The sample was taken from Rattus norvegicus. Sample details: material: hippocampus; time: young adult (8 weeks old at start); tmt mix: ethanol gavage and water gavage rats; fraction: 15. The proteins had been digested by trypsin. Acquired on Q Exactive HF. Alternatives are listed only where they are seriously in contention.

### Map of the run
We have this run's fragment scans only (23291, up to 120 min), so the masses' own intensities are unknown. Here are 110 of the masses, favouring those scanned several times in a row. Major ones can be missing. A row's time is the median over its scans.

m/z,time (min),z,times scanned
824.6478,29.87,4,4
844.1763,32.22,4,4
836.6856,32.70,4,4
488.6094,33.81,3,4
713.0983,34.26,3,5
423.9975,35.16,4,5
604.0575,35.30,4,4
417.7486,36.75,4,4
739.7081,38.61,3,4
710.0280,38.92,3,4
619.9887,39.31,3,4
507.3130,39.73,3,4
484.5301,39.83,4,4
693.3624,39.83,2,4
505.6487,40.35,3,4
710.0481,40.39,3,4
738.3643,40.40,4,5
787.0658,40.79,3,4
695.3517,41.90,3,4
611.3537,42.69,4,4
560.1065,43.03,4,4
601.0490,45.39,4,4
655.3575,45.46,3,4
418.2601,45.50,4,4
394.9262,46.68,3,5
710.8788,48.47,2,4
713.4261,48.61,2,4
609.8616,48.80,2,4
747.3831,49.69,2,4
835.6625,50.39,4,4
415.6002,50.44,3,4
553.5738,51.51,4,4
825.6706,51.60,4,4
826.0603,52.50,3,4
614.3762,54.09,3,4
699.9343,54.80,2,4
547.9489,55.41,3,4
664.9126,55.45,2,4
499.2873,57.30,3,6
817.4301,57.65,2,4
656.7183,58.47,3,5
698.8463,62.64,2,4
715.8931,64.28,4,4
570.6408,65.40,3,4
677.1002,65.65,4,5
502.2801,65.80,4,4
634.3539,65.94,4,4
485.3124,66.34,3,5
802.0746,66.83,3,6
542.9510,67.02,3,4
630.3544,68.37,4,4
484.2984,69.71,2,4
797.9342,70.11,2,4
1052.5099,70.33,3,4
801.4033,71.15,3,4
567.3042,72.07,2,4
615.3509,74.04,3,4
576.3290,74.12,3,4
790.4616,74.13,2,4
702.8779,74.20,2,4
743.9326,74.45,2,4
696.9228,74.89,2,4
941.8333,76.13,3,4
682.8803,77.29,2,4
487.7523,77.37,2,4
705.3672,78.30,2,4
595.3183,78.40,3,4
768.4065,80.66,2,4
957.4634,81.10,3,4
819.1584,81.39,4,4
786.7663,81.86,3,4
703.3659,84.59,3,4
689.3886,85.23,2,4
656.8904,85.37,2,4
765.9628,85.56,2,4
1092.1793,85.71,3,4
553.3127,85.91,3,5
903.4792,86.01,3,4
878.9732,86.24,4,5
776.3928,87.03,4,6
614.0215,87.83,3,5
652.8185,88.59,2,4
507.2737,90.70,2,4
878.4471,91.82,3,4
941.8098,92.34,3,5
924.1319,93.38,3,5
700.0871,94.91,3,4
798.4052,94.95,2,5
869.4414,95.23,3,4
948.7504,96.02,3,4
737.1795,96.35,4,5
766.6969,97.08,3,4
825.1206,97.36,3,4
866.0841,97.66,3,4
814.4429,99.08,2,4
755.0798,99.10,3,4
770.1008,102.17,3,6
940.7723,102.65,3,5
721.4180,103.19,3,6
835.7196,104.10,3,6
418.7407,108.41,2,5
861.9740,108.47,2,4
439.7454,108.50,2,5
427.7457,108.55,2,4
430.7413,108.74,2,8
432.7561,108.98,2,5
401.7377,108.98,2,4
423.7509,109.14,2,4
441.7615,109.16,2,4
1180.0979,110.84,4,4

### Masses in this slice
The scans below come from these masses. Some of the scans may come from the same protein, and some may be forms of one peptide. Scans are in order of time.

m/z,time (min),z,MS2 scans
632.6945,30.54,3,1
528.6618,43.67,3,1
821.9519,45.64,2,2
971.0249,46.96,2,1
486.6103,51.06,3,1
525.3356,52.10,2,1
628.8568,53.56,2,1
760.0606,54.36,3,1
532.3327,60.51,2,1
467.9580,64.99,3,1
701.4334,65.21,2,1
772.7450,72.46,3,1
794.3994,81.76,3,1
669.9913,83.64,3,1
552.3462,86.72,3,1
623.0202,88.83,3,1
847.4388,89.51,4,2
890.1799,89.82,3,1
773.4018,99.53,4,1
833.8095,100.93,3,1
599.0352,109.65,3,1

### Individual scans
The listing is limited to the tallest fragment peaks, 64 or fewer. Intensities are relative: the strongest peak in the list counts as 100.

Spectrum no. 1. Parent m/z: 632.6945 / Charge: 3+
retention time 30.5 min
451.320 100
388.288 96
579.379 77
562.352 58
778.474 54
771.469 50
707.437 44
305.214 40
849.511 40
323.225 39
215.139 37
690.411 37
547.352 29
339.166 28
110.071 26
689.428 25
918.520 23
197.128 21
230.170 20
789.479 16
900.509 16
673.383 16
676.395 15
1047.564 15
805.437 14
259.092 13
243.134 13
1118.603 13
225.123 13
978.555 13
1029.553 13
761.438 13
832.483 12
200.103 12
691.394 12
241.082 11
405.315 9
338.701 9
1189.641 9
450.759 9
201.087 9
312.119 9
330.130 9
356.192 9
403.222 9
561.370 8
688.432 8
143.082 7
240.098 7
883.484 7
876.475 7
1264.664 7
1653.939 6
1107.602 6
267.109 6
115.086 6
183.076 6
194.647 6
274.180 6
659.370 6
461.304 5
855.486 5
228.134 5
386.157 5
Ions assigned:
- 451.320: y1 +K(+304.21)
- 579.379: y2 +Q
- 707.437: y3 +Q
- 778.474: y4 +A
- 849.511: y5 +A
- 978.555: y6 +E
- 1107.602: y7 +E
- 1653.939: y9 +NK(+304.21)
- 243.134: b2 +EL
- 789.479: b4 +NK(+304.21)
- 918.520: b5 +E
- 1047.564: b6 +E
- 1118.603: b7 +A
- 1189.641: b8 +A
- 561.370: y2-H2O
- 562.352: y2-NH3
- 689.428: y3-H2O
- 690.411: y3-NH3
- 832.483: y5-NH3
- 225.123: b2-H2O
- 339.166: b3-H2O
- 771.469: b4-H2O
- 900.509: b5-H2O
- 450.759: b5-H2O^2
- 1029.553: b6-H2O
- 215.139: a2
- 115.086: internal AA-CO
- 143.082: internal AA
- 183.076: internal EA-H2O
- 200.103: internal AQ
- 201.087: internal EA
- 228.134: internal LN
- 241.082: internal EE-H2O
- 259.092: internal EE
- 312.119: internal EEA-H2O
- 330.130: internal EEA
- 547.352: internal NK(+304.21)
- 673.383: internal K(+304.21)EE-H2O
- 676.395: internal NK(+304.21)E
- 691.394: internal K(+304.21)EE
- 805.437: internal NK(+304.21)EE
- 305.214: tag ion
Proposed peptides:
1) ELNK(+304.21)EEAAQQK(+304.21) - 99%
Protein: Protein MON2 homolog (Mon2, D3ZCG3)

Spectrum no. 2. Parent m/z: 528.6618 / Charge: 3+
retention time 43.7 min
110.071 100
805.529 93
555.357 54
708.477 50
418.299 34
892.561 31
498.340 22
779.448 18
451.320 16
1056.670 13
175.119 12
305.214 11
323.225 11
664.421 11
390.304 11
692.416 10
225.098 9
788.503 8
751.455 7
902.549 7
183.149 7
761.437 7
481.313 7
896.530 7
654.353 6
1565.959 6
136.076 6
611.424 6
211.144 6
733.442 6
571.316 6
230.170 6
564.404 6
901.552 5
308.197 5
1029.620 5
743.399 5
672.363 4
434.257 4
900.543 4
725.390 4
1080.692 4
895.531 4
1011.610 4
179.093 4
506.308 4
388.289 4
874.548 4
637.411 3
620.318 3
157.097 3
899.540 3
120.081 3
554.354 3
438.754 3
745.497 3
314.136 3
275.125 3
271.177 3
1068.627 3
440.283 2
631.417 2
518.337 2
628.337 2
Ions assigned:
- 175.119: y1 +R
- 498.340: y4 +PIL
- 611.424: y5 +L
- 708.477: y6 +P
- 805.529: y7 +P
- 892.561: y8 +S
- 1029.620: y9 +H
- 418.299: b1 +(+304.21)-I
- 555.357: b2 +H
- 692.416: b3 +H
- 779.448: b4 +S
- 438.754: b5^2 +P
- 271.177: y2-NH3
- 481.313: y4-NH3
- 788.503: y7-NH3
- 874.548: y8-H2O
- 1011.610: y9-H2O
- 506.308: y9-H2O^2
- 761.437: b4-H2O
- 1068.627: b7-H2O
- 390.304: a1
- 664.421: a3
- 751.455: a4
- 183.149: internal PL-CO
- 211.144: internal PL
- 225.098: internal HS
- 275.125: internal HH
- 308.197: internal PPL
- 518.337: internal PPLPI
- 631.417: internal PPLPIL
- 110.071: imm H
- 305.214: tag ion
Proposed peptides:
1) (+304.21)-IHHSPPLPILR - 99%
Protein: Amine oxidase [flavin-containing] B (Maob, P19643)

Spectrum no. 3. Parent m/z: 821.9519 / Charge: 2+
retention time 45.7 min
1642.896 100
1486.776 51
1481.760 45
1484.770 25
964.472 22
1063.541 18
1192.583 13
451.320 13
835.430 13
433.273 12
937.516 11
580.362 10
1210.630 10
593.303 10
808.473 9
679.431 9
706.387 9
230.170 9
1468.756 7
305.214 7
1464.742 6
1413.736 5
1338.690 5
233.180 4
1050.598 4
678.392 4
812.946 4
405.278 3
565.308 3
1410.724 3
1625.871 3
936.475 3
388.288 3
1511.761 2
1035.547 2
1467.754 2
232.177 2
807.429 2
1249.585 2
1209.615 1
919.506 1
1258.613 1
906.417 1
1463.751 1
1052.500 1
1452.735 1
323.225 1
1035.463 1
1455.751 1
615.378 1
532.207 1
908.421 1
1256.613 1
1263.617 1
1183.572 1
Ions assigned:
- 451.320: y1 +K(+304.21)
- 580.362: y2 +E
- 679.431: y3 +V
- 808.473: y4 +E
- 937.516: y5 +E
- 1050.598: y6 +I
- 1210.630: y7 +C(+57.02)
- 433.273: b1 +(+304.21)-Q
- 593.303: b2 +C(+57.02)
- 706.387: b3 +I
- 835.430: b4 +E
- 964.472: b5 +E
- 1063.541: b6 +V
- 1192.583: b7 +E
- 919.506: y5-H2O
- 405.278: a1
- 565.308: a2
- 678.392: a3
- 807.429: a4
- 936.475: a5
- 1035.547: a6
- 812.946: precursor-H2O^2
- 1642.896: precursor
- 532.207: internal C(+57.02)IEE
- 305.214: tag ion
Proposed peptides:
1) (+304.21)-QC(+57.02)IEEVEK(+304.21) - 99%
Protein: Active breakpoint cluster region-related protein (Abr, A0A0G2JTR4)

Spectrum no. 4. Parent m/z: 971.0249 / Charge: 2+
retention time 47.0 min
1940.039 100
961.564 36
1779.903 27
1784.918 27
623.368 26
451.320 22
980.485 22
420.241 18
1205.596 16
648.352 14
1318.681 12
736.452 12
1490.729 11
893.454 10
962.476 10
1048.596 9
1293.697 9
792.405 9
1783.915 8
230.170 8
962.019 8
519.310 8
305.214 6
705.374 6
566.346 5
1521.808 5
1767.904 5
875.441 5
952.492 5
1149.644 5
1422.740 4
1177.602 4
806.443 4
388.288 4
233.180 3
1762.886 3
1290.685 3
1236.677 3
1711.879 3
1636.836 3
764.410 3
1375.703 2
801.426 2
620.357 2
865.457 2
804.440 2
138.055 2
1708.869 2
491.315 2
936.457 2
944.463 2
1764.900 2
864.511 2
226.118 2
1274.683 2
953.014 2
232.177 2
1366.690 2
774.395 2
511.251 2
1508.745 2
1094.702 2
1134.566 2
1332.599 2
Ions assigned:
- 451.320: y1 +K(+304.21)
- 566.346: y2 +D
- 623.368: y3 +G
- 736.452: y4 +I
- 864.511: y5 +Q
- 961.564: y6 +P
- 1048.596: y7 +S
- 1149.644: y8 +T
- 1236.677: y9 +S
- 1293.697: y10 +G
- 1422.740: y11 +E
- 1521.808: y12 +V
- 420.241: b1 +(+304.21)-D
- 519.310: b2 +V
- 648.352: b3 +E
- 705.374: b4 +G
- 792.405: b5 +S
- 893.454: b6 +T
- 980.485: b7 +S
- 1205.596: b9 +PQ
- 1318.681: b10 +I
- 1375.703: b11 +G
- 1490.729: b12 +D
- 774.395: b5-H2O
- 875.441: b6-H2O
- 962.476: b7-H2O
- 491.315: a2
- 620.357: a3
- 764.410: a5
- 865.457: a6
- 952.492: a7
- 1177.602: a9
- 1290.685: a10
- 962.019: precursor-H2O^2
- 226.118: internal PQ
- 511.251: internal PQIGD
- 305.214: tag ion
Proposed peptides:
1) (+304.21)-DVEGSTSPQIGDK(+304.21) - 99%
Protein: Cold shock domain-containing protein E1 (Csde1, P18395)

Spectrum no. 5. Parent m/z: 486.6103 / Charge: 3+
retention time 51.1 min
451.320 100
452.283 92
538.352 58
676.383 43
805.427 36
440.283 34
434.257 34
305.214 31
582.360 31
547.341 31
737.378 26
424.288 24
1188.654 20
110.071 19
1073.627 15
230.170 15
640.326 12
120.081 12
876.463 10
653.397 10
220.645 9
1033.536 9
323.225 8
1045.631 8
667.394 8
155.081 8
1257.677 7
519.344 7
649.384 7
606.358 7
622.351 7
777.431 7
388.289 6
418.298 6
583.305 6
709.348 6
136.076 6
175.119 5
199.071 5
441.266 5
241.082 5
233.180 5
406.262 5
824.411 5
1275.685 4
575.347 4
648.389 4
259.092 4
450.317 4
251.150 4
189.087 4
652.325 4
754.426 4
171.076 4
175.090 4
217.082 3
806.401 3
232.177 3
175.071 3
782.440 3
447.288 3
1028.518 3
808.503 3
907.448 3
Ions assigned:
- 451.320: y1 +K(+304.21)
- 582.360: y2 +M
- 653.397: y3 +A
- 782.440: y4 +E
- 434.257: b1 +(+304.21)-E
- 547.341: b2 +I
- 676.383: b3 +E
- 805.427: b4 +E
- 876.463: b5 +A
- 406.262: a1
- 519.344: a2
- 648.389: a3
- 777.431: a4
- 305.214: tag ion
Proposed peptides:
1) (+304.21)-EIEEAMK(+304.21) - 99%
Protein: Serine and arginine rich splicing factor 11 (Srsf11, A0ABK0LAC0)

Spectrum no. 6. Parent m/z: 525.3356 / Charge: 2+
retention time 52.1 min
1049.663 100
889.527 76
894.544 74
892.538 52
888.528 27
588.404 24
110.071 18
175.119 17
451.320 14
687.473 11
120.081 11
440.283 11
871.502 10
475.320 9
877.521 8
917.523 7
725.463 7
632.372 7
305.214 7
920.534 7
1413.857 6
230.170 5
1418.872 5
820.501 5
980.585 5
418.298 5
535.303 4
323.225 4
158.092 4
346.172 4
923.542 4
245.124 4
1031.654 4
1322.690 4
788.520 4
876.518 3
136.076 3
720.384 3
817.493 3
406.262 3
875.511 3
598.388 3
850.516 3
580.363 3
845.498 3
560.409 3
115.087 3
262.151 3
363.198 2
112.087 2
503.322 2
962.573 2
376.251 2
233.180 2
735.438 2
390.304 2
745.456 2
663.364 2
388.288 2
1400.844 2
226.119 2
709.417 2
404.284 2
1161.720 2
Ions assigned:
- 175.119: y1 +R
- 262.151: y2 +S
- 363.198: y3 +T
- 632.372: y6 +GLV
- 418.298: b1 +(+304.21)-L
- 475.320: b2 +G
- 588.404: b3 +L
- 687.473: b4 +V
- 788.520: b5 +T
- 158.092: y1-NH3
- 245.124: y2-NH3
- 346.172: y3-NH3
- 390.304: a1
- 560.409: a3
- 1049.663: precursor
- 112.087: imm R-NH3
- 305.214: tag ion
Proposed peptides:
1) (+304.21)-LGLVTSR - 99%
Protein: Protein MON2 homolog (Mon2, D3ZCG3)

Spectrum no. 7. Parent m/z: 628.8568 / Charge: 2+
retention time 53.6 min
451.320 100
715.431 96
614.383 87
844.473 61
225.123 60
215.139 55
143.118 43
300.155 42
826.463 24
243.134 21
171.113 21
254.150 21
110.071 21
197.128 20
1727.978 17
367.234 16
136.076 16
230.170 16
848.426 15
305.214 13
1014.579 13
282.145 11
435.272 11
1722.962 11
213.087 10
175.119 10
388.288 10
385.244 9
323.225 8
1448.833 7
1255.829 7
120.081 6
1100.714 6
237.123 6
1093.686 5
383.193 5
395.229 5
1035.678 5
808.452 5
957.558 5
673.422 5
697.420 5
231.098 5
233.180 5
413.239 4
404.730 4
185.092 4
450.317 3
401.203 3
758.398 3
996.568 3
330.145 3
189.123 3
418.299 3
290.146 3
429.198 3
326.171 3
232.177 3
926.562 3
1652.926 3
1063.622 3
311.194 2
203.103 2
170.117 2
Ions assigned:
- 451.320: y1 +K(+304.21)
- 614.383: y2 +Y
- 715.431: y3 +T
- 844.473: y4 +E
- 957.558: y5 +L
- 1014.579: y6 +G
- 243.134: b2 +EL
- 300.155: b3 +G
- 413.239: b4 +L
- 697.420: y3-H2O
- 826.463: y4-H2O
- 996.568: y6-H2O
- 225.123: b2-H2O
- 282.145: b3-H2O
- 395.229: b4-H2O
- 215.139: a2
- 385.244: a4
- 143.118: internal LG-CO
- 171.113: internal LG
- 203.103: internal ET-CO
- 213.087: internal ET-H2O
- 231.098: internal ET
- 401.203: internal GLET
- 136.076: imm Y
- 305.214: tag ion
Proposed peptides:
1) ELGLETYK(+304.21) - 50%
2) ELGIETYK(+304.21) - 50%
Mass alone cannot separate the I and L versions.
Protein: Amine oxidase [flavin-containing] B (Maob, P19643) (or a close relative)

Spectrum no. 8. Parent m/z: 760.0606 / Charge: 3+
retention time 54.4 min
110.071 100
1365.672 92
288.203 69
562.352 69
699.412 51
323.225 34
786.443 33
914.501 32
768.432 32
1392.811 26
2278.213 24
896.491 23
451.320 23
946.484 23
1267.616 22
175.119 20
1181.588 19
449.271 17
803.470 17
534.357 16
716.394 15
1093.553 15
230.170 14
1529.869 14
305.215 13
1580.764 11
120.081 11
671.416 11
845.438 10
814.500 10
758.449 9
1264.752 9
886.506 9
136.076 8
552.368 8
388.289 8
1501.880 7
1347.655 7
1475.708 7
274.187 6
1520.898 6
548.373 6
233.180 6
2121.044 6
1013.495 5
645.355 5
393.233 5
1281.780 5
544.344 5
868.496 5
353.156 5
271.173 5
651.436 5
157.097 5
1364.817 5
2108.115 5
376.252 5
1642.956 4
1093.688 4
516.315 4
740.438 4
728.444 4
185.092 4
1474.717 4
Ions assigned:
- 175.119: y1 +R
- 288.203: y2 +I
- 516.315: y4 +ID
- 645.355: y5 +E
- 716.394: y6 +A
- 845.438: y7 +E
- 946.484: y8 +T
- 1093.553: y9 +F
- 1267.616: y11 +SS
- 449.271: b2 +(+304.21)-GS
- 562.352: b3 +I
- 699.412: b4 +H
- 786.443: b5 +S
- 914.501: b6 +Q
- 1347.655: y12-NH3
- 1474.717: y13-H2O
- 1475.708: y13-NH3
- 544.344: b3-H2O
- 768.432: b5-H2O
- 896.491: b6-H2O
- 534.357: a3
- 671.416: a4
- 758.449: a5
- 886.506: a6
- 157.097: internal PS-CO
- 185.092: internal PS
- 353.156: internal HSQ
- 110.071: imm H
- 120.081: imm F
- 305.215: tag ion
Proposed peptides:
1) (+304.21)-GSIHSQPSSFTEAEIDIR - 99%
Protein: Protein MON2 homolog (Mon2, D3ZCG3)

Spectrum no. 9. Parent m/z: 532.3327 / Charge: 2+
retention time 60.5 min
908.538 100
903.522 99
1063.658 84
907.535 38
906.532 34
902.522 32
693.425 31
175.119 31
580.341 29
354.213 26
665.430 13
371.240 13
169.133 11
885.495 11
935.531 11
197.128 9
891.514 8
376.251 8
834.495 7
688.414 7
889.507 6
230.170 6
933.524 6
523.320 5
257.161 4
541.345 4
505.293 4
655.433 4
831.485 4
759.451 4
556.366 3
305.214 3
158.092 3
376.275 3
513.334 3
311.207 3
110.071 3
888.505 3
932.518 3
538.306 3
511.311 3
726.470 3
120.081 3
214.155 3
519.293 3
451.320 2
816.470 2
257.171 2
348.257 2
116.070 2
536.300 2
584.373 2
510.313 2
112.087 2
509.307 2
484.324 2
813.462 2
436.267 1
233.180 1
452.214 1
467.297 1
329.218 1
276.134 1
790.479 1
Ions assigned:
- 175.119: y1 +R
- 371.240: y3 +PV
- 484.324: y4 +I
- 541.345: y5 +G
- 688.414: y6 +F
- 376.251: b1 +(+304.21)-A
- 523.320: b2 +F
- 580.341: b3 +G
- 693.425: b4 +I
- 790.479: b5 +P
- 158.092: y1-NH3
- 257.161: y2-NH3
- 354.213: y3-NH3
- 467.297: y4-NH3
- 348.257: a1
- 665.430: a4
- 1063.658: precursor
- 112.087: imm R-NH3
- 120.081: imm F
- 305.214: tag ion
Proposed peptides:
1) (+304.21)-AFGIPVR - 99%
Protein: Cyclin-dependent kinase 5 (Cdk5, Q03114)

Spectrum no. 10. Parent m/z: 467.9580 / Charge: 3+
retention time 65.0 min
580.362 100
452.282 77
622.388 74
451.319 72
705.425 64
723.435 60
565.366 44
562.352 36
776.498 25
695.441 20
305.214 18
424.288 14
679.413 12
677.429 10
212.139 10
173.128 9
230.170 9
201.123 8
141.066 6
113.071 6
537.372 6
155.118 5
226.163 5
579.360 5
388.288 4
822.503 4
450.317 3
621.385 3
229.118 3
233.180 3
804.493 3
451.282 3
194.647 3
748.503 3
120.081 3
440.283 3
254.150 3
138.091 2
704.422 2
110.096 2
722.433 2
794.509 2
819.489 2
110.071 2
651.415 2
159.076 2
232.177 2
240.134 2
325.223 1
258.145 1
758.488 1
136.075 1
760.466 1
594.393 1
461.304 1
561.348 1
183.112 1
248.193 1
Ions assigned:
- 451.319: y1 +K(+304.21)
- 226.163: y1^2
- 580.362: y2 +E
- 452.282: b1 +(+304.21)-F
- 565.366: b2 +L
- 622.388: b3 +G
- 723.435: b4 +T
- 822.503: b5 +V
- 562.352: y2-H2O
- 819.489: y5-H2O
- 705.425: b4-H2O
- 804.493: b5-H2O
- 424.288: a1
- 537.372: a2
- 594.393: a3
- 695.441: a4
- 794.509: a5
- 141.066: internal GT-H2O
- 159.076: internal GT
- 173.128: internal TV-CO
- 183.112: internal TV-H2O
- 201.123: internal TV
- 229.118: internal VE
- 240.134: internal GTV-H2O
- 258.145: internal GTV
- 120.081: imm F
- 305.214: tag ion
Proposed peptides:
1) (+304.21)-FLGTVEK(+304.21) - 99%
Protein: Cold shock domain-containing protein E1 (Csde1, P18395)

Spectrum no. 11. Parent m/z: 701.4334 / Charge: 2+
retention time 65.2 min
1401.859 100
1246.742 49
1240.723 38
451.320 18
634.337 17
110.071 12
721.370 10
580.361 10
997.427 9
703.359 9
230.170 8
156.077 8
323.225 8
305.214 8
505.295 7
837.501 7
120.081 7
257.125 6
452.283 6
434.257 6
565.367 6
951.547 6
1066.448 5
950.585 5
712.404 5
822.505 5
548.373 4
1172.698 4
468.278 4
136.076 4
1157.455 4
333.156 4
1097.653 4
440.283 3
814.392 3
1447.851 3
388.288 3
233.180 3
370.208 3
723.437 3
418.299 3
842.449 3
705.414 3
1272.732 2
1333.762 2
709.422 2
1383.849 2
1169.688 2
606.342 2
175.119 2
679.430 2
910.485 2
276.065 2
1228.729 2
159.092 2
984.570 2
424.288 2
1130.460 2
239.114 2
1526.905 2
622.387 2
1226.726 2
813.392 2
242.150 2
Same neutral mass as scan 10, in a different charge state and at about the same time. Shared peaks include that scan's b1, b2, b3, b4, b5, y1 and y2.
Ions assigned:
- 451.320: y1 +K(+304.21)
- 580.361: y2 +E
- 679.430: y3 +V
- 837.501: y5 +GT
- 950.585: y6 +L
- 452.283: b1 +(+304.21)-F
- 565.367: b2 +L
- 622.387: b3 +G
- 723.437: b4 +T
- 822.505: b5 +V
- 951.547: b6 +E
- 424.288: a1
- 1401.859: precursor
- 120.081: imm F
- 305.214: tag ion
Proposed peptides:
1) (+304.21)-FLGTVEK(+304.21) - 99%
Protein: Cold shock domain-containing protein E1 (Csde1, P18395)

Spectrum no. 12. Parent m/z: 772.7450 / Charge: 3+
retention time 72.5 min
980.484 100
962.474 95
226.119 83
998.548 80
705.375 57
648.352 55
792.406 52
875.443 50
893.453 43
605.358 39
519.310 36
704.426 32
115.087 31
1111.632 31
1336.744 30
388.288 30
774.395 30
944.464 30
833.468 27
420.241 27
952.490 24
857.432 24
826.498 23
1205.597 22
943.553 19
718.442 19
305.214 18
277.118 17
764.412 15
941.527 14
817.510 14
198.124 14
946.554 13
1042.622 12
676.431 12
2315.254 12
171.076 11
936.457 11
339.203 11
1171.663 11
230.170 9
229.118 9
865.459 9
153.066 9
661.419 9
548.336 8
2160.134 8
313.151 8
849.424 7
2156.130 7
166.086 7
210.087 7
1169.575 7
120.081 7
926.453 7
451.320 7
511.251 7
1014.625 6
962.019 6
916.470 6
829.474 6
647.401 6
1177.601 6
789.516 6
Relative to scan 4, the neutral mass is about 375.18 Da heavier. Shared peaks include scan 4's b1, b2, b3, b4, b5, b6, b7 and b9. Shifted by that mass: scan 4's y1 to 826.498 (y4 here), y2 to 941.527 (y5 here), y3 to 998.548 (y6 here), y4 to 1111.632 (y7 here), y6 to 1336.744 (y9 here).
Ions assigned:
- 166.086: y1 +F
- 826.498: y4 +K(+304.21)VE
- 941.527: y5 +D
- 998.548: y6 +G
- 1111.632: y7 +I
- 1336.744: y9 +PQ
- 420.241: b1 +(+304.21)-D
- 519.310: b2 +V
- 648.352: b3 +E
- 705.375: b4 +G
- 792.406: b5 +S
- 893.453: b6 +T
- 980.484: b7 +S
- 1205.597: b9 +PQ
- 962.019: b13^2
- 277.118: y2-H2O
- 774.395: b5-H2O
- 875.443: b6-H2O
- 962.474: b7-H2O
- 764.412: a5
- 865.459: a6
- 952.490: a7
- 1177.601: a9
- 198.124: internal PQ-CO
- 226.119: internal PQ
- 229.118: internal VE
- 313.151: internal SPQ
- 339.203: internal PQI
- 511.251: internal PQIGD
- 548.336: internal DK(+304.21)
- 605.358: internal GDK(+304.21)
- 647.401: internal DK(+304.21)V
- 661.419: internal K(+304.21)VE
- 704.426: internal GDK(+304.21)V
- 718.442: internal IGDK(+304.21)
- 943.553: internal PQIGDK(+304.21)
- 120.081: imm F
- 305.214: tag ion
Proposed peptides:
1) (+304.21)-DVEGSTSPQIGDK(+304.21)VEF - 99%
Protein: Cold shock domain-containing protein E1 (Csde1, P18395)

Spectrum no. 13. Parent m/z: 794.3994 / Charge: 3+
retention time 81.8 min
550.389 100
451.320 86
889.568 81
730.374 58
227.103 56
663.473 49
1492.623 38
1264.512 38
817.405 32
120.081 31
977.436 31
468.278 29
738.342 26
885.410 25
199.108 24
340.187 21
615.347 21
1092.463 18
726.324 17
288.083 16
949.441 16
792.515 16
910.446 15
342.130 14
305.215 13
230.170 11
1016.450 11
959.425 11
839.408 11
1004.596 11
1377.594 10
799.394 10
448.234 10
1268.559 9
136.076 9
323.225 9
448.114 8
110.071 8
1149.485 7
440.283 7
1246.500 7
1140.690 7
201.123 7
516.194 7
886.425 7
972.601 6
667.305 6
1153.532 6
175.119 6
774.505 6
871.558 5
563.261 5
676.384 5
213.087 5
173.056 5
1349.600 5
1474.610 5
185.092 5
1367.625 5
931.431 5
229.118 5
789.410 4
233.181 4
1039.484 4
Ions assigned:
- 451.320: y1 +K(+304.21)
- 550.389: y2 +V
- 663.473: y3 +I
- 792.515: y4 +E
- 889.568: y5 +P
- 1004.596: y6 +D
- 468.278: b1 +(+304.21)-Y
- 615.347: b2 +F
- 730.374: b3 +D
- 817.405: b4 +S
- 977.436: b5 +C(+57.02)
- 1092.463: b6 +N(+0.98)
- 1149.485: b7 +G
- 1264.512: b8 +D
- 1377.594: b9 +L
- 1492.623: b10 +D
- 774.505: y4-H2O
- 871.558: y5-H2O
- 799.394: b4-H2O
- 959.425: b5-H2O
- 1246.500: b8-H2O
- 1474.610: b10-H2O
- 440.283: a1
- 789.410: a4
- 949.441: a5
- 1349.600: a9
- 173.056: internal N(+0.98)G
- 185.092: internal DP-CO
- 199.108: internal PE-CO
- 201.123: internal DL-CO
- 213.087: internal DP
- 227.103: internal PE
- 229.118: internal DL
- 288.083: internal N(+0.98)GD
- 340.187: internal PEI
- 342.130: internal DPE
- 448.114: internal C(+57.02)N(+0.98)GD
- 120.081: imm F
- 136.076: imm Y
- 305.215: tag ion
Proposed peptides:
1) (+304.21)-YFDSC(+57.02)N(+0.98)GDLDPEIVK(+304.21) - 99%
Protein: Cyclin-dependent kinase 5 (Cdk5, Q03114)

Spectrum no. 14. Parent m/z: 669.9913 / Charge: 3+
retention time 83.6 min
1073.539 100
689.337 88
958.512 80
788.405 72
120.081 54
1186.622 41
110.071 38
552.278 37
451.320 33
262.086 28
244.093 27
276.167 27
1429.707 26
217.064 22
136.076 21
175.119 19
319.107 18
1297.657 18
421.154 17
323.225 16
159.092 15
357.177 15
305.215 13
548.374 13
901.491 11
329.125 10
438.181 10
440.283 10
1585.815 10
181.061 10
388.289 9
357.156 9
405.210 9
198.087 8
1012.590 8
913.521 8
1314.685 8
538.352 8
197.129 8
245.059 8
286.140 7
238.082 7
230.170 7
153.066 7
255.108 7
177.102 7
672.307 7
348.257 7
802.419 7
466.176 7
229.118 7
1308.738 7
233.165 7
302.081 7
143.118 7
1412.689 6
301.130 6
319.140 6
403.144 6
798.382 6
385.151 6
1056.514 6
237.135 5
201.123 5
Ions assigned:
- 175.119: y1 +R
- 276.167: y2 +T
- 405.210: y3 +E
- 552.278: y4 +F
- 689.337: y5 +H
- 788.405: y6 +V
- 901.491: y7 +I
- 958.512: y8 +G
- 1073.539: y9 +D
- 1186.622: y10 +I
- 1314.685: y11 +Q
- 1429.707: y12 +D
- 262.086: b2 +M(+15.99)N
- 319.107: b3 +G
- 466.176: b4 +F
- 672.307: y5-NH3
- 1056.514: y9-NH3
- 1297.657: y11-NH3
- 1412.689: y12-NH3
- 198.087: b2-CH4SO
- 245.059: b2-NH3
- 255.108: b3-CH4SO
- 302.081: b3-NH3
- 438.181: a4
- 201.123: internal ID-CO
- 229.118: internal ID
- 237.135: internal VH
- 244.093: internal DQ
- 286.140: internal IDG
- 319.140: internal NGF
- 357.177: internal IDQ
- 110.071: imm H
- 120.081: imm F
Proposed peptides:
1) M(+15.99)NGFIDQIDGIVHFETR - 99%
Protein: COP9 signalosome complex subunit 4 (Cops4, Q68FS2)

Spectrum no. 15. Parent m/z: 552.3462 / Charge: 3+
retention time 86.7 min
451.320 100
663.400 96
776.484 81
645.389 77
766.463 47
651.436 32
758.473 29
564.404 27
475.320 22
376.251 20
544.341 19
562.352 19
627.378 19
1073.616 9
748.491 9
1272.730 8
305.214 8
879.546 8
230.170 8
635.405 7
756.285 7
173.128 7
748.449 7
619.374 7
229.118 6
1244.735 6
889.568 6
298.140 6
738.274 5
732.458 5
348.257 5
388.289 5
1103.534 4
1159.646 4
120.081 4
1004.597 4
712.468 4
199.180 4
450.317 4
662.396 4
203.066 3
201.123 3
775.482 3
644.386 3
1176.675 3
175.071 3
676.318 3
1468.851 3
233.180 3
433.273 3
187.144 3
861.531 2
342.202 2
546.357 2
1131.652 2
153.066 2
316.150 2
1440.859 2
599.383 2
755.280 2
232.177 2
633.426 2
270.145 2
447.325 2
Ions assigned:
- 451.320: y1 +K(+304.21)
- 564.404: y2 +L
- 651.436: y3 +S
- 766.463: y4 +D
- 879.546: y5 +I
- 376.251: b1 +(+304.21)-A
- 475.320: b2 +V
- 562.352: b3 +S
- 663.400: b4 +T
- 776.484: b5 +L
- 889.568: b6 +I
- 1004.597: b7 +D
- 633.426: y3-H2O
- 748.449: y4-H2O
- 861.531: y5-H2O
- 544.341: b3-H2O
- 645.389: b4-H2O
- 758.473: b5-H2O
- 1073.616: b8-H2O
- 348.257: a1
- 447.325: a2
- 635.405: a4
- 748.491: a5
- 173.128: internal SL-CO
- 175.071: internal DS-CO
- 201.123: internal SL
- 203.066: internal DS
- 229.118: internal ID
- 298.140: internal IDS-H2O
- 316.150: internal IDS
- 342.202: internal LID
- 305.214: tag ion
Proposed peptides:
1) (+304.21)-AVSTLIDSLK(+304.21) - 99%
Protein: Protein MON2 homolog (Mon2, D3ZCG3)

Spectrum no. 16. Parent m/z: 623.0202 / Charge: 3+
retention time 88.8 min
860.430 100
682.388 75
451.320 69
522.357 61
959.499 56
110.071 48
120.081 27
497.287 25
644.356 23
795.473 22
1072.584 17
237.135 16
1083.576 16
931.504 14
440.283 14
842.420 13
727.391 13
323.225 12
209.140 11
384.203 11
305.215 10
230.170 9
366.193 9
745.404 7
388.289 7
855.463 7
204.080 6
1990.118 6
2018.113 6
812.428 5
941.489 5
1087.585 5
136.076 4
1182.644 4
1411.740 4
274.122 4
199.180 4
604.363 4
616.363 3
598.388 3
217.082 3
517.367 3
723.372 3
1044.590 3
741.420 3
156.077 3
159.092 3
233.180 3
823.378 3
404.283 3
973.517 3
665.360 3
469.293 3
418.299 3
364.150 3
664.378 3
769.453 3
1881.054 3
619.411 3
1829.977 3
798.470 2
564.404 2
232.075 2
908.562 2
Ions assigned:
- 451.320: y1 +K(+304.21)
- 522.357: y2 +A
- 682.388: y3 +C(+57.02)
- 795.473: y4 +L
- 908.562: y5 +L
- 237.135: b2 +HV
- 384.203: b3 +F
- 497.287: b4 +L
- 644.356: b5 +F
- 745.404: b6 +T
- 860.430: b7 +D
- 959.499: b8 +V
- 1072.584: b9 +L
- 664.378: y3-H2O
- 665.360: y3-NH3
- 366.193: b3-H2O
- 727.391: b6-H2O
- 842.420: b7-H2O
- 941.489: b8-H2O
- 209.140: a2
- 469.293: a4
- 616.363: a5
- 931.504: a8
- 1044.590: a9
- 204.080: internal C(+57.02)A-CO
- 217.082: internal TD
- 232.075: internal C(+57.02)A
- 274.122: internal LC(+57.02)
- 364.150: internal FTD
- 110.071: imm H
- 120.081: imm F
- 305.215: tag ion
Proposed peptides:
1) HVFLFTDVLLC(+57.02)AK(+304.21) - 99%
Protein: Active breakpoint cluster region-related protein (Abr, A0A0G2JTR4)

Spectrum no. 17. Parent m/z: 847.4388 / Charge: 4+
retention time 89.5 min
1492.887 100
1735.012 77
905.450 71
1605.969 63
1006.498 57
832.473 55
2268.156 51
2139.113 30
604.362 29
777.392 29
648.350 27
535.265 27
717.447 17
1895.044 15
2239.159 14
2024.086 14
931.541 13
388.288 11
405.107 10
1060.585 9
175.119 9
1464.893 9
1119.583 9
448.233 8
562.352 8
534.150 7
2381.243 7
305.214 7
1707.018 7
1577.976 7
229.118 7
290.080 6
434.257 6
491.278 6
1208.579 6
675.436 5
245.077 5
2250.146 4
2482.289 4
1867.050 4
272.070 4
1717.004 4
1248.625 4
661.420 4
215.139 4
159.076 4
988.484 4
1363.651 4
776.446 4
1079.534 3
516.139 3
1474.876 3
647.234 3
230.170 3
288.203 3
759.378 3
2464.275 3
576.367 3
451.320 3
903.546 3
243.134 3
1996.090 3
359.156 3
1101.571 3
Ions assigned:
- 175.119: y1 +R
- 288.203: y2 +L
- 448.233: y3 +C(+57.02)
- 535.265: y4 +S
- 648.350: y5 +I
- 777.392: y6 +E
- 905.450: y8 +GA
- 1006.498: y9 +T
- 1119.583: y10 +L
- 1248.625: y11 +E
- 1363.651: y12 +D
- 434.257: b1 +(+304.21)-E
- 491.278: b2 +G
- 604.362: b3 +L
- 717.447: b4 +L
- 832.473: b5 +D
- 931.541: b6 +V
- 1060.585: b7 +E
- 1492.887: b8 +K(+304.21)
- 1605.969: b9 +L
- 1735.012: b10 +E
- 1895.044: b11 +C(+57.02)
- 2024.086: b12 +E
- 2139.113: b13 +D
- 2268.156: b14 +E
- 2381.243: b15 +L
- 2482.289: b16 +T
- 759.378: y6-H2O
- 988.484: y9-H2O
- 1101.571: y10-H2O
- 1474.876: b8-H2O
- 1717.004: b10-H2O
- 2250.146: b14-H2O
- 2464.275: b16-H2O
- 576.367: a3
- 903.546: a6
- 1464.893: a8
- 1577.976: a9
- 1707.018: a10
- 1867.050: a11
- 1996.090: a12
- 159.076: internal TG
- 215.139: internal LT
- 229.118: internal LD
- 243.134: internal LE
- 245.077: internal ED
- 272.070: internal EC(+57.02)-H2O
- 290.080: internal EC(+57.02)
- 359.156: internal TGAE
- 405.107: internal C(+57.02)ED
- 534.150: internal EC(+57.02)ED
- 562.352: internal EK(+304.21)
- 661.420: internal VEK(+304.21)
- 675.436: internal EK(+304.21)L
- 776.446: internal DVEK(+304.21)
- 305.214: tag ion
Proposed peptides:
1) (+304.21)-EGLLDVEK(+304.21)LEC(+57.02)EDELTGAEISC(+57.02)LR - 99%
Protein: Guanylate cyclase soluble subunit beta-1 (Gucy1b1, P20595)

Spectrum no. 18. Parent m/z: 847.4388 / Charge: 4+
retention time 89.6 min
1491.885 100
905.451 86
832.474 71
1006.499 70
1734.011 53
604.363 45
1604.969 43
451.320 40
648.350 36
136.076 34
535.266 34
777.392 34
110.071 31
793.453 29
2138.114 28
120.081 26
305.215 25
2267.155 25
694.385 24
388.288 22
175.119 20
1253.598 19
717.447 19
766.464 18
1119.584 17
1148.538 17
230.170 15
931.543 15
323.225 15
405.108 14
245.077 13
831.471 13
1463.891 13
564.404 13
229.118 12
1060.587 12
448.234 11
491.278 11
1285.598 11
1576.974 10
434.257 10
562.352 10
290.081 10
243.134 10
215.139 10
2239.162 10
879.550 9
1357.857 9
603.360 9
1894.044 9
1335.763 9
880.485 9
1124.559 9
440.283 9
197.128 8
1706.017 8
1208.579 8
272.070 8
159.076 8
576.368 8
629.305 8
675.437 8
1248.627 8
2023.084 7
The same precursor as scan 17 and at about the same time. Shared peaks include that scan's y3, y4, y5, y6, y8, y9, y10 and y11.
Ions assigned:
- 175.119: y1 +R
- 448.234: y3 +C(+57.02)L
- 535.266: y4 +S
- 648.350: y5 +I
- 777.392: y6 +E
- 905.451: y8 +GA
- 1006.499: y9 +T
- 1119.584: y10 +L
- 1248.627: y11 +E
- 434.257: b1 +(+304.21)-E
- 491.278: b2 +G
- 604.363: b3 +L
- 717.447: b4 +L
- 832.474: b5 +D
- 931.543: b6 +V
- 1060.587: b7 +E
- 576.368: a3
- 405.108: internal C(+57.02)ED
- 675.437: internal EK(+304.21)L
- 305.215: tag ion
Proposed peptides:
1) (+304.21)-EGLLDVEK(+304.21)LEC(+57.02)EDELTGAEISC(+57.02)LR - 99%
Protein: Guanylate cyclase soluble subunit beta-1 (Gucy1b1, P20595)

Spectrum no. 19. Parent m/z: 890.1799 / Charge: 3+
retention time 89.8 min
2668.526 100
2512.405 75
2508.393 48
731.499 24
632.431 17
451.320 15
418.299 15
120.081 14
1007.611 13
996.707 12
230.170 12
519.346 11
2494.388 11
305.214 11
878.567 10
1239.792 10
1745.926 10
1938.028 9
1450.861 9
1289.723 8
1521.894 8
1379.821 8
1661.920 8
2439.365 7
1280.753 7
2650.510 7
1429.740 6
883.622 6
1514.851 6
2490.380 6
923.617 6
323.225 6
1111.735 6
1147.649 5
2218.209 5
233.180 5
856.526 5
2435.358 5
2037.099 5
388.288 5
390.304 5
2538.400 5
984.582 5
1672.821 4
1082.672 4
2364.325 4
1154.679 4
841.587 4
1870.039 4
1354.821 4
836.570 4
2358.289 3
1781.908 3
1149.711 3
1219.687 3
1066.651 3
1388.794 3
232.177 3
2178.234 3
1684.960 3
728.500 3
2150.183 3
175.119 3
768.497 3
Ions assigned:
- 451.320: y1 +K(+304.21)
- 883.622: y2 +K(+304.21)
- 996.707: y3 +L
- 1111.735: y4 +D
- 1239.792: y5 +Q
- 1354.821: y6 +D
- 1514.851: y7 +C(+57.02)
- 1661.920: y8 +F
- 1938.028: y10 +FE
- 2037.099: y11 +V
- 2150.183: y12 +L
- 418.299: b1 +(+304.21)-L
- 519.346: b2 +T
- 632.431: b3 +L
- 731.499: b4 +V
- 878.567: b5 +F
- 1007.611: b6 +E
- 1154.679: b7 +F
- 1429.740: b9 +C(+57.02)D
- 1672.821: b11 +QD
- 2218.209: b13 +LK(+304.21)
- 390.304: a1
- 2668.526: precursor
- 120.081: imm F
- 305.214: tag ion
Proposed peptides:
1) (+304.21)-LTLVFEFC(+57.02)DQDLK(+304.21)K(+304.21) - 99%
Protein: Cyclin-dependent kinase 5 (Cdk5, Q03114)

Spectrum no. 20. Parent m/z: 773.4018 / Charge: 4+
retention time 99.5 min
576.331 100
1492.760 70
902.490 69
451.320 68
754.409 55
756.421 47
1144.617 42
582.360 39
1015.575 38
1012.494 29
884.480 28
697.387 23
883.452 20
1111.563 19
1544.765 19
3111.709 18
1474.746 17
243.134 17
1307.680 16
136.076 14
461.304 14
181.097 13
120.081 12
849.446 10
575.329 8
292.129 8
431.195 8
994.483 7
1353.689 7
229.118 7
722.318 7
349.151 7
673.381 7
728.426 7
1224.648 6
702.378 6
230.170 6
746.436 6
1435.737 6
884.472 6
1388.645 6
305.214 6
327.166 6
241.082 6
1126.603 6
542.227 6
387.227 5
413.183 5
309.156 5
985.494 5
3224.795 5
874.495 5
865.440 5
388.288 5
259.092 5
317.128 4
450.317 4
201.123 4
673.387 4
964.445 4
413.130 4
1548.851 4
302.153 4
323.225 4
Ions assigned:
- 451.320: y1 +K(+304.21)
- 582.360: y2 +M
- 697.387: y3 +D
- 754.409: y4 +G
- 883.452: y5 +E
- 1012.494: y6 +E
- 1111.563: y7 +V
- 1224.648: y8 +I
- 1353.689: y9 +E
- 461.304: b2 +(+304.21)-GV
- 576.331: b3 +D
- 673.387: b4 +P
- 902.490: b6 +TQ
- 1015.575: b7 +I
- 1144.617: b8 +E
- 1307.680: b9 +Y
- 1435.737: b10 +Q
- 1492.760: b11 +G
- 865.440: y5-H2O
- 994.483: y6-H2O
- 756.421: b5-H2O
- 884.480: b6-H2O
- 1126.603: b8-H2O
- 1474.746: b11-H2O
- 874.495: a6
- 201.123: internal VE-CO
- 229.118: internal VE
- 241.082: internal EE-H2O
- 243.134: internal IE
- 259.092: internal EE
- 292.129: internal YQ
- 302.153: internal GMI
- 309.156: internal PTQ-H2O
- 317.128: internal QGM
- 327.166: internal PTQ
- 349.151: internal YQG
- 431.195: internal GMIE
- 136.076: imm Y
- 305.214: tag ion
Proposed peptides:
1) (+304.21)-GVDPTQIEYQGMIEIVEEGDMK(+304.21) as its M+1 isotope - 99%
Protein: Cold shock domain-containing protein E1 (Csde1, P18395)

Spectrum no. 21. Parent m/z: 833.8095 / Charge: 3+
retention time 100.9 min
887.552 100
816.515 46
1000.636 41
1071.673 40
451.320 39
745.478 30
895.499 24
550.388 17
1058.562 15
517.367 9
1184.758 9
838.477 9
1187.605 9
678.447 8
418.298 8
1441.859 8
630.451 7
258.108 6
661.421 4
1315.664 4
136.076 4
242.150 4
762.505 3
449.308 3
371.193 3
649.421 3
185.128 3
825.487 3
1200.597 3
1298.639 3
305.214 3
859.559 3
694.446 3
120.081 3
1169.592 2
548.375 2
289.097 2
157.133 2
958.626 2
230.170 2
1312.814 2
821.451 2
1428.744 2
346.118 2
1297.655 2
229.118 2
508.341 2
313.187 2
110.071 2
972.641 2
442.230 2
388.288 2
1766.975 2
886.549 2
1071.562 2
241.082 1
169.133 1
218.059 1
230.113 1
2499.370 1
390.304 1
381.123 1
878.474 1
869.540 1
Ions assigned:
- 451.320: y1 +K(+304.21)
- 550.388: y2 +V
- 678.447: y3 +Q
- 838.477: y4 +C(+57.02)
- 895.499: y5 +G
- 1058.562: y6 +Y
- 1187.605: y7 +E
- 1315.664: y8 +Q
- 1428.744: y9 +L
- 418.298: b1 +(+304.21)-L
- 517.367: b2 +V
- 630.451: b3 +L
- 745.478: b4 +D
- 816.515: b5 +A
- 887.552: b6 +A
- 1000.636: b7 +L
- 1071.673: b8 +A
- 1184.758: b9 +L
- 1312.814: b10 +Q
- 1441.859: b11 +E
- 661.421: y3-NH3
- 821.451: y4-NH3
- 878.474: y5-NH3
- 1169.592: y7-H2O
- 1297.655: y8-H2O
- 1298.639: y8-NH3
- 869.540: b6-H2O
- 390.304: a1
- 859.559: a6
- 972.641: a7
- 157.133: internal AL-CO
- 185.128: internal AL
- 218.059: internal GC(+57.02)
- 229.118: internal LD
- 230.113: internal QE-CO
- 242.150: internal LQ
- 258.108: internal QE
- 289.097: internal C(+57.02)Q
- 313.187: internal ALQ
- 346.118: internal GC(+57.02)Q
- 371.193: internal LQE
- 381.123: internal YGC(+57.02)
- 442.230: internal ALQE
- 136.076: imm Y
- 305.214: tag ion
Proposed peptides:
1) (+304.21)-LVLDAALALQEYGC(+57.02)QVK(+304.21) - 99%
Protein: Alpha-1,3/1,6-mannosyltransferase ALG2 (Alg2, A6KJG8)

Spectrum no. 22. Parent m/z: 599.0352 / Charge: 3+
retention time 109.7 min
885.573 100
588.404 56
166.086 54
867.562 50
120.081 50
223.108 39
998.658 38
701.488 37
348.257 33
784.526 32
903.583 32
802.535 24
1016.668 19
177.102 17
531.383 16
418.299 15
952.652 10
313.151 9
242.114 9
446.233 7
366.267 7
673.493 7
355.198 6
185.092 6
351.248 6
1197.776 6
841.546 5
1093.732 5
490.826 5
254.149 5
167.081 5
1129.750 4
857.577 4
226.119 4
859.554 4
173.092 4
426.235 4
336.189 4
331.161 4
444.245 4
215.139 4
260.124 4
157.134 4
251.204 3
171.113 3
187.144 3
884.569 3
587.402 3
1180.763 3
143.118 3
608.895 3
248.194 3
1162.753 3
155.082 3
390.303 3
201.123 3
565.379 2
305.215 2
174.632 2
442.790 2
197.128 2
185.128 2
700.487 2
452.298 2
Ions assigned:
- 166.086: y1 +F
- 223.108: y2 +G
- 336.189: y3 +L
- 418.299: b1 +(+304.21)-L
- 531.383: b2 +L
- 588.404: b3 +G
- 701.488: b4 +L
- 802.535: b5 +T
- 903.583: b6 +T
- 1016.668: b7 +I
- 1129.750: b8 +L
- 784.526: b5-H2O
- 885.573: b6-H2O
- 998.658: b7-H2O
- 390.303: a1
- 673.493: a4
- 143.118: internal LG-CO
- 155.082: internal AT-H2O
- 157.134: internal AL-CO
- 171.113: internal LG
- 173.092: internal AT
- 185.128: internal AL
- 187.144: internal LT-CO
- 197.128: internal LT-H2O
- 201.123: internal LS
- 215.139: internal LT
- 242.114: internal SAT-H2O
- 260.124: internal SAT
- 331.161: internal SATA
- 120.081: imm F
- 305.215: tag ion
Proposed peptides:
1) (+304.21)-LLGLTTILSATALGF - 99%
Protein: Amine oxidase [flavin-containing] B (Maob, P19643)

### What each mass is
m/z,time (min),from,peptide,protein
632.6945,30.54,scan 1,ELNK(+304.21)EEAAQQK(+304.21),Mon2
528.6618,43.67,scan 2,(+304.21)-IHHSPPLPILR,Maob
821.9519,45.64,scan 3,(+304.21)-QC(+57.02)IEEVEK(+304.21),Abr
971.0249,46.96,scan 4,(+304.21)-DVEGSTSPQIGDK(+304.21),Csde1
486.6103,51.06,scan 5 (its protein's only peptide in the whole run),(+304.21)-EIEEAMK(+304.21),Srsf11 (rests on one peptide)
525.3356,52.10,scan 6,(+304.21)-LGLVTSR,Mon2
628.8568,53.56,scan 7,ELGLETYK(+304.21) (I or L uncertain),Maob (or a close relative)
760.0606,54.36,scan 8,(+304.21)-GSIHSQPSSFTEAEIDIR,Mon2
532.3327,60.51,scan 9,(+304.21)-AFGIPVR,Cdk5
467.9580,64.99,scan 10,(+304.21)-FLGTVEK(+304.21),Csde1
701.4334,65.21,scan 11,(+304.21)-FLGTVEK(+304.21),Csde1
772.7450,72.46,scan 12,(+304.21)-DVEGSTSPQIGDK(+304.21)VEF,Csde1
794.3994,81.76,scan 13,(+304.21)-YFDSC(+57.02)N(+0.98)GDLDPEIVK(+304.21),Cdk5
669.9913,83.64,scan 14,M(+15.99)NGFIDQIDGIVHFETR,Cops4
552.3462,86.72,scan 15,(+304.21)-AVSTLIDSLK(+304.21),Mon2
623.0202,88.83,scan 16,HVFLFTDVLLC(+57.02)AK(+304.21),Abr
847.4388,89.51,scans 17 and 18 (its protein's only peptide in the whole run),(+304.21)-EGLLDVEK(+304.21)LEC(+57.02)EDELTGAEISC(+57.02)LR,Gucy1b1 (rests on one peptide)
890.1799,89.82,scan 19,(+304.21)-LTLVFEFC(+57.02)DQDLK(+304.21)K(+304.21),Cdk5
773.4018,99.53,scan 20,(+304.21)-GVDPTQIEYQGMIEIVEEGDMK(+304.21) as its M+1 isotope,Csde1
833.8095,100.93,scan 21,(+304.21)-LVLDAALALQEYGC(+57.02)QVK(+304.21),Alg2
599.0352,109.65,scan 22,(+304.21)-LLGLTTILSATALGF,Maob

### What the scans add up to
- Scans 1, 6, 8 and 15: 4 peptides of Protein MON2 homolog (Mon2, D3ZCG3). These scans cover residues 592-598, 987-997, 1554-1571 and 1646-1655 of its 1715 residues.
- Scans 2, 7 and 22: 3 peptides of Amine oxidase [flavin-containing] B (Maob, P19643). These scans cover residues 74-81, 272-282 and 495-509 of its 520 residues. 1 of the peptides could also come from a close relative.
- Scans 3 and 16: 2 peptides of Active breakpoint cluster region-related protein (Abr, A0A0G2JTR4). These scans cover residues 320-332 and 666-673 of its 859 residues.
- Scans 4, 10, 11, 12 and 20: 4 peptides of Cold shock domain-containing protein E1 (Csde1, P18395). These scans cover residues 428-434, 476-491 and 607-628 of its 798 residues.
- Scans 9, 13 and 19: 3 peptides of Cyclin-dependent kinase 5 (Cdk5, Q03114). These scans cover residues 76-104 and 150-156 of its 292 residues.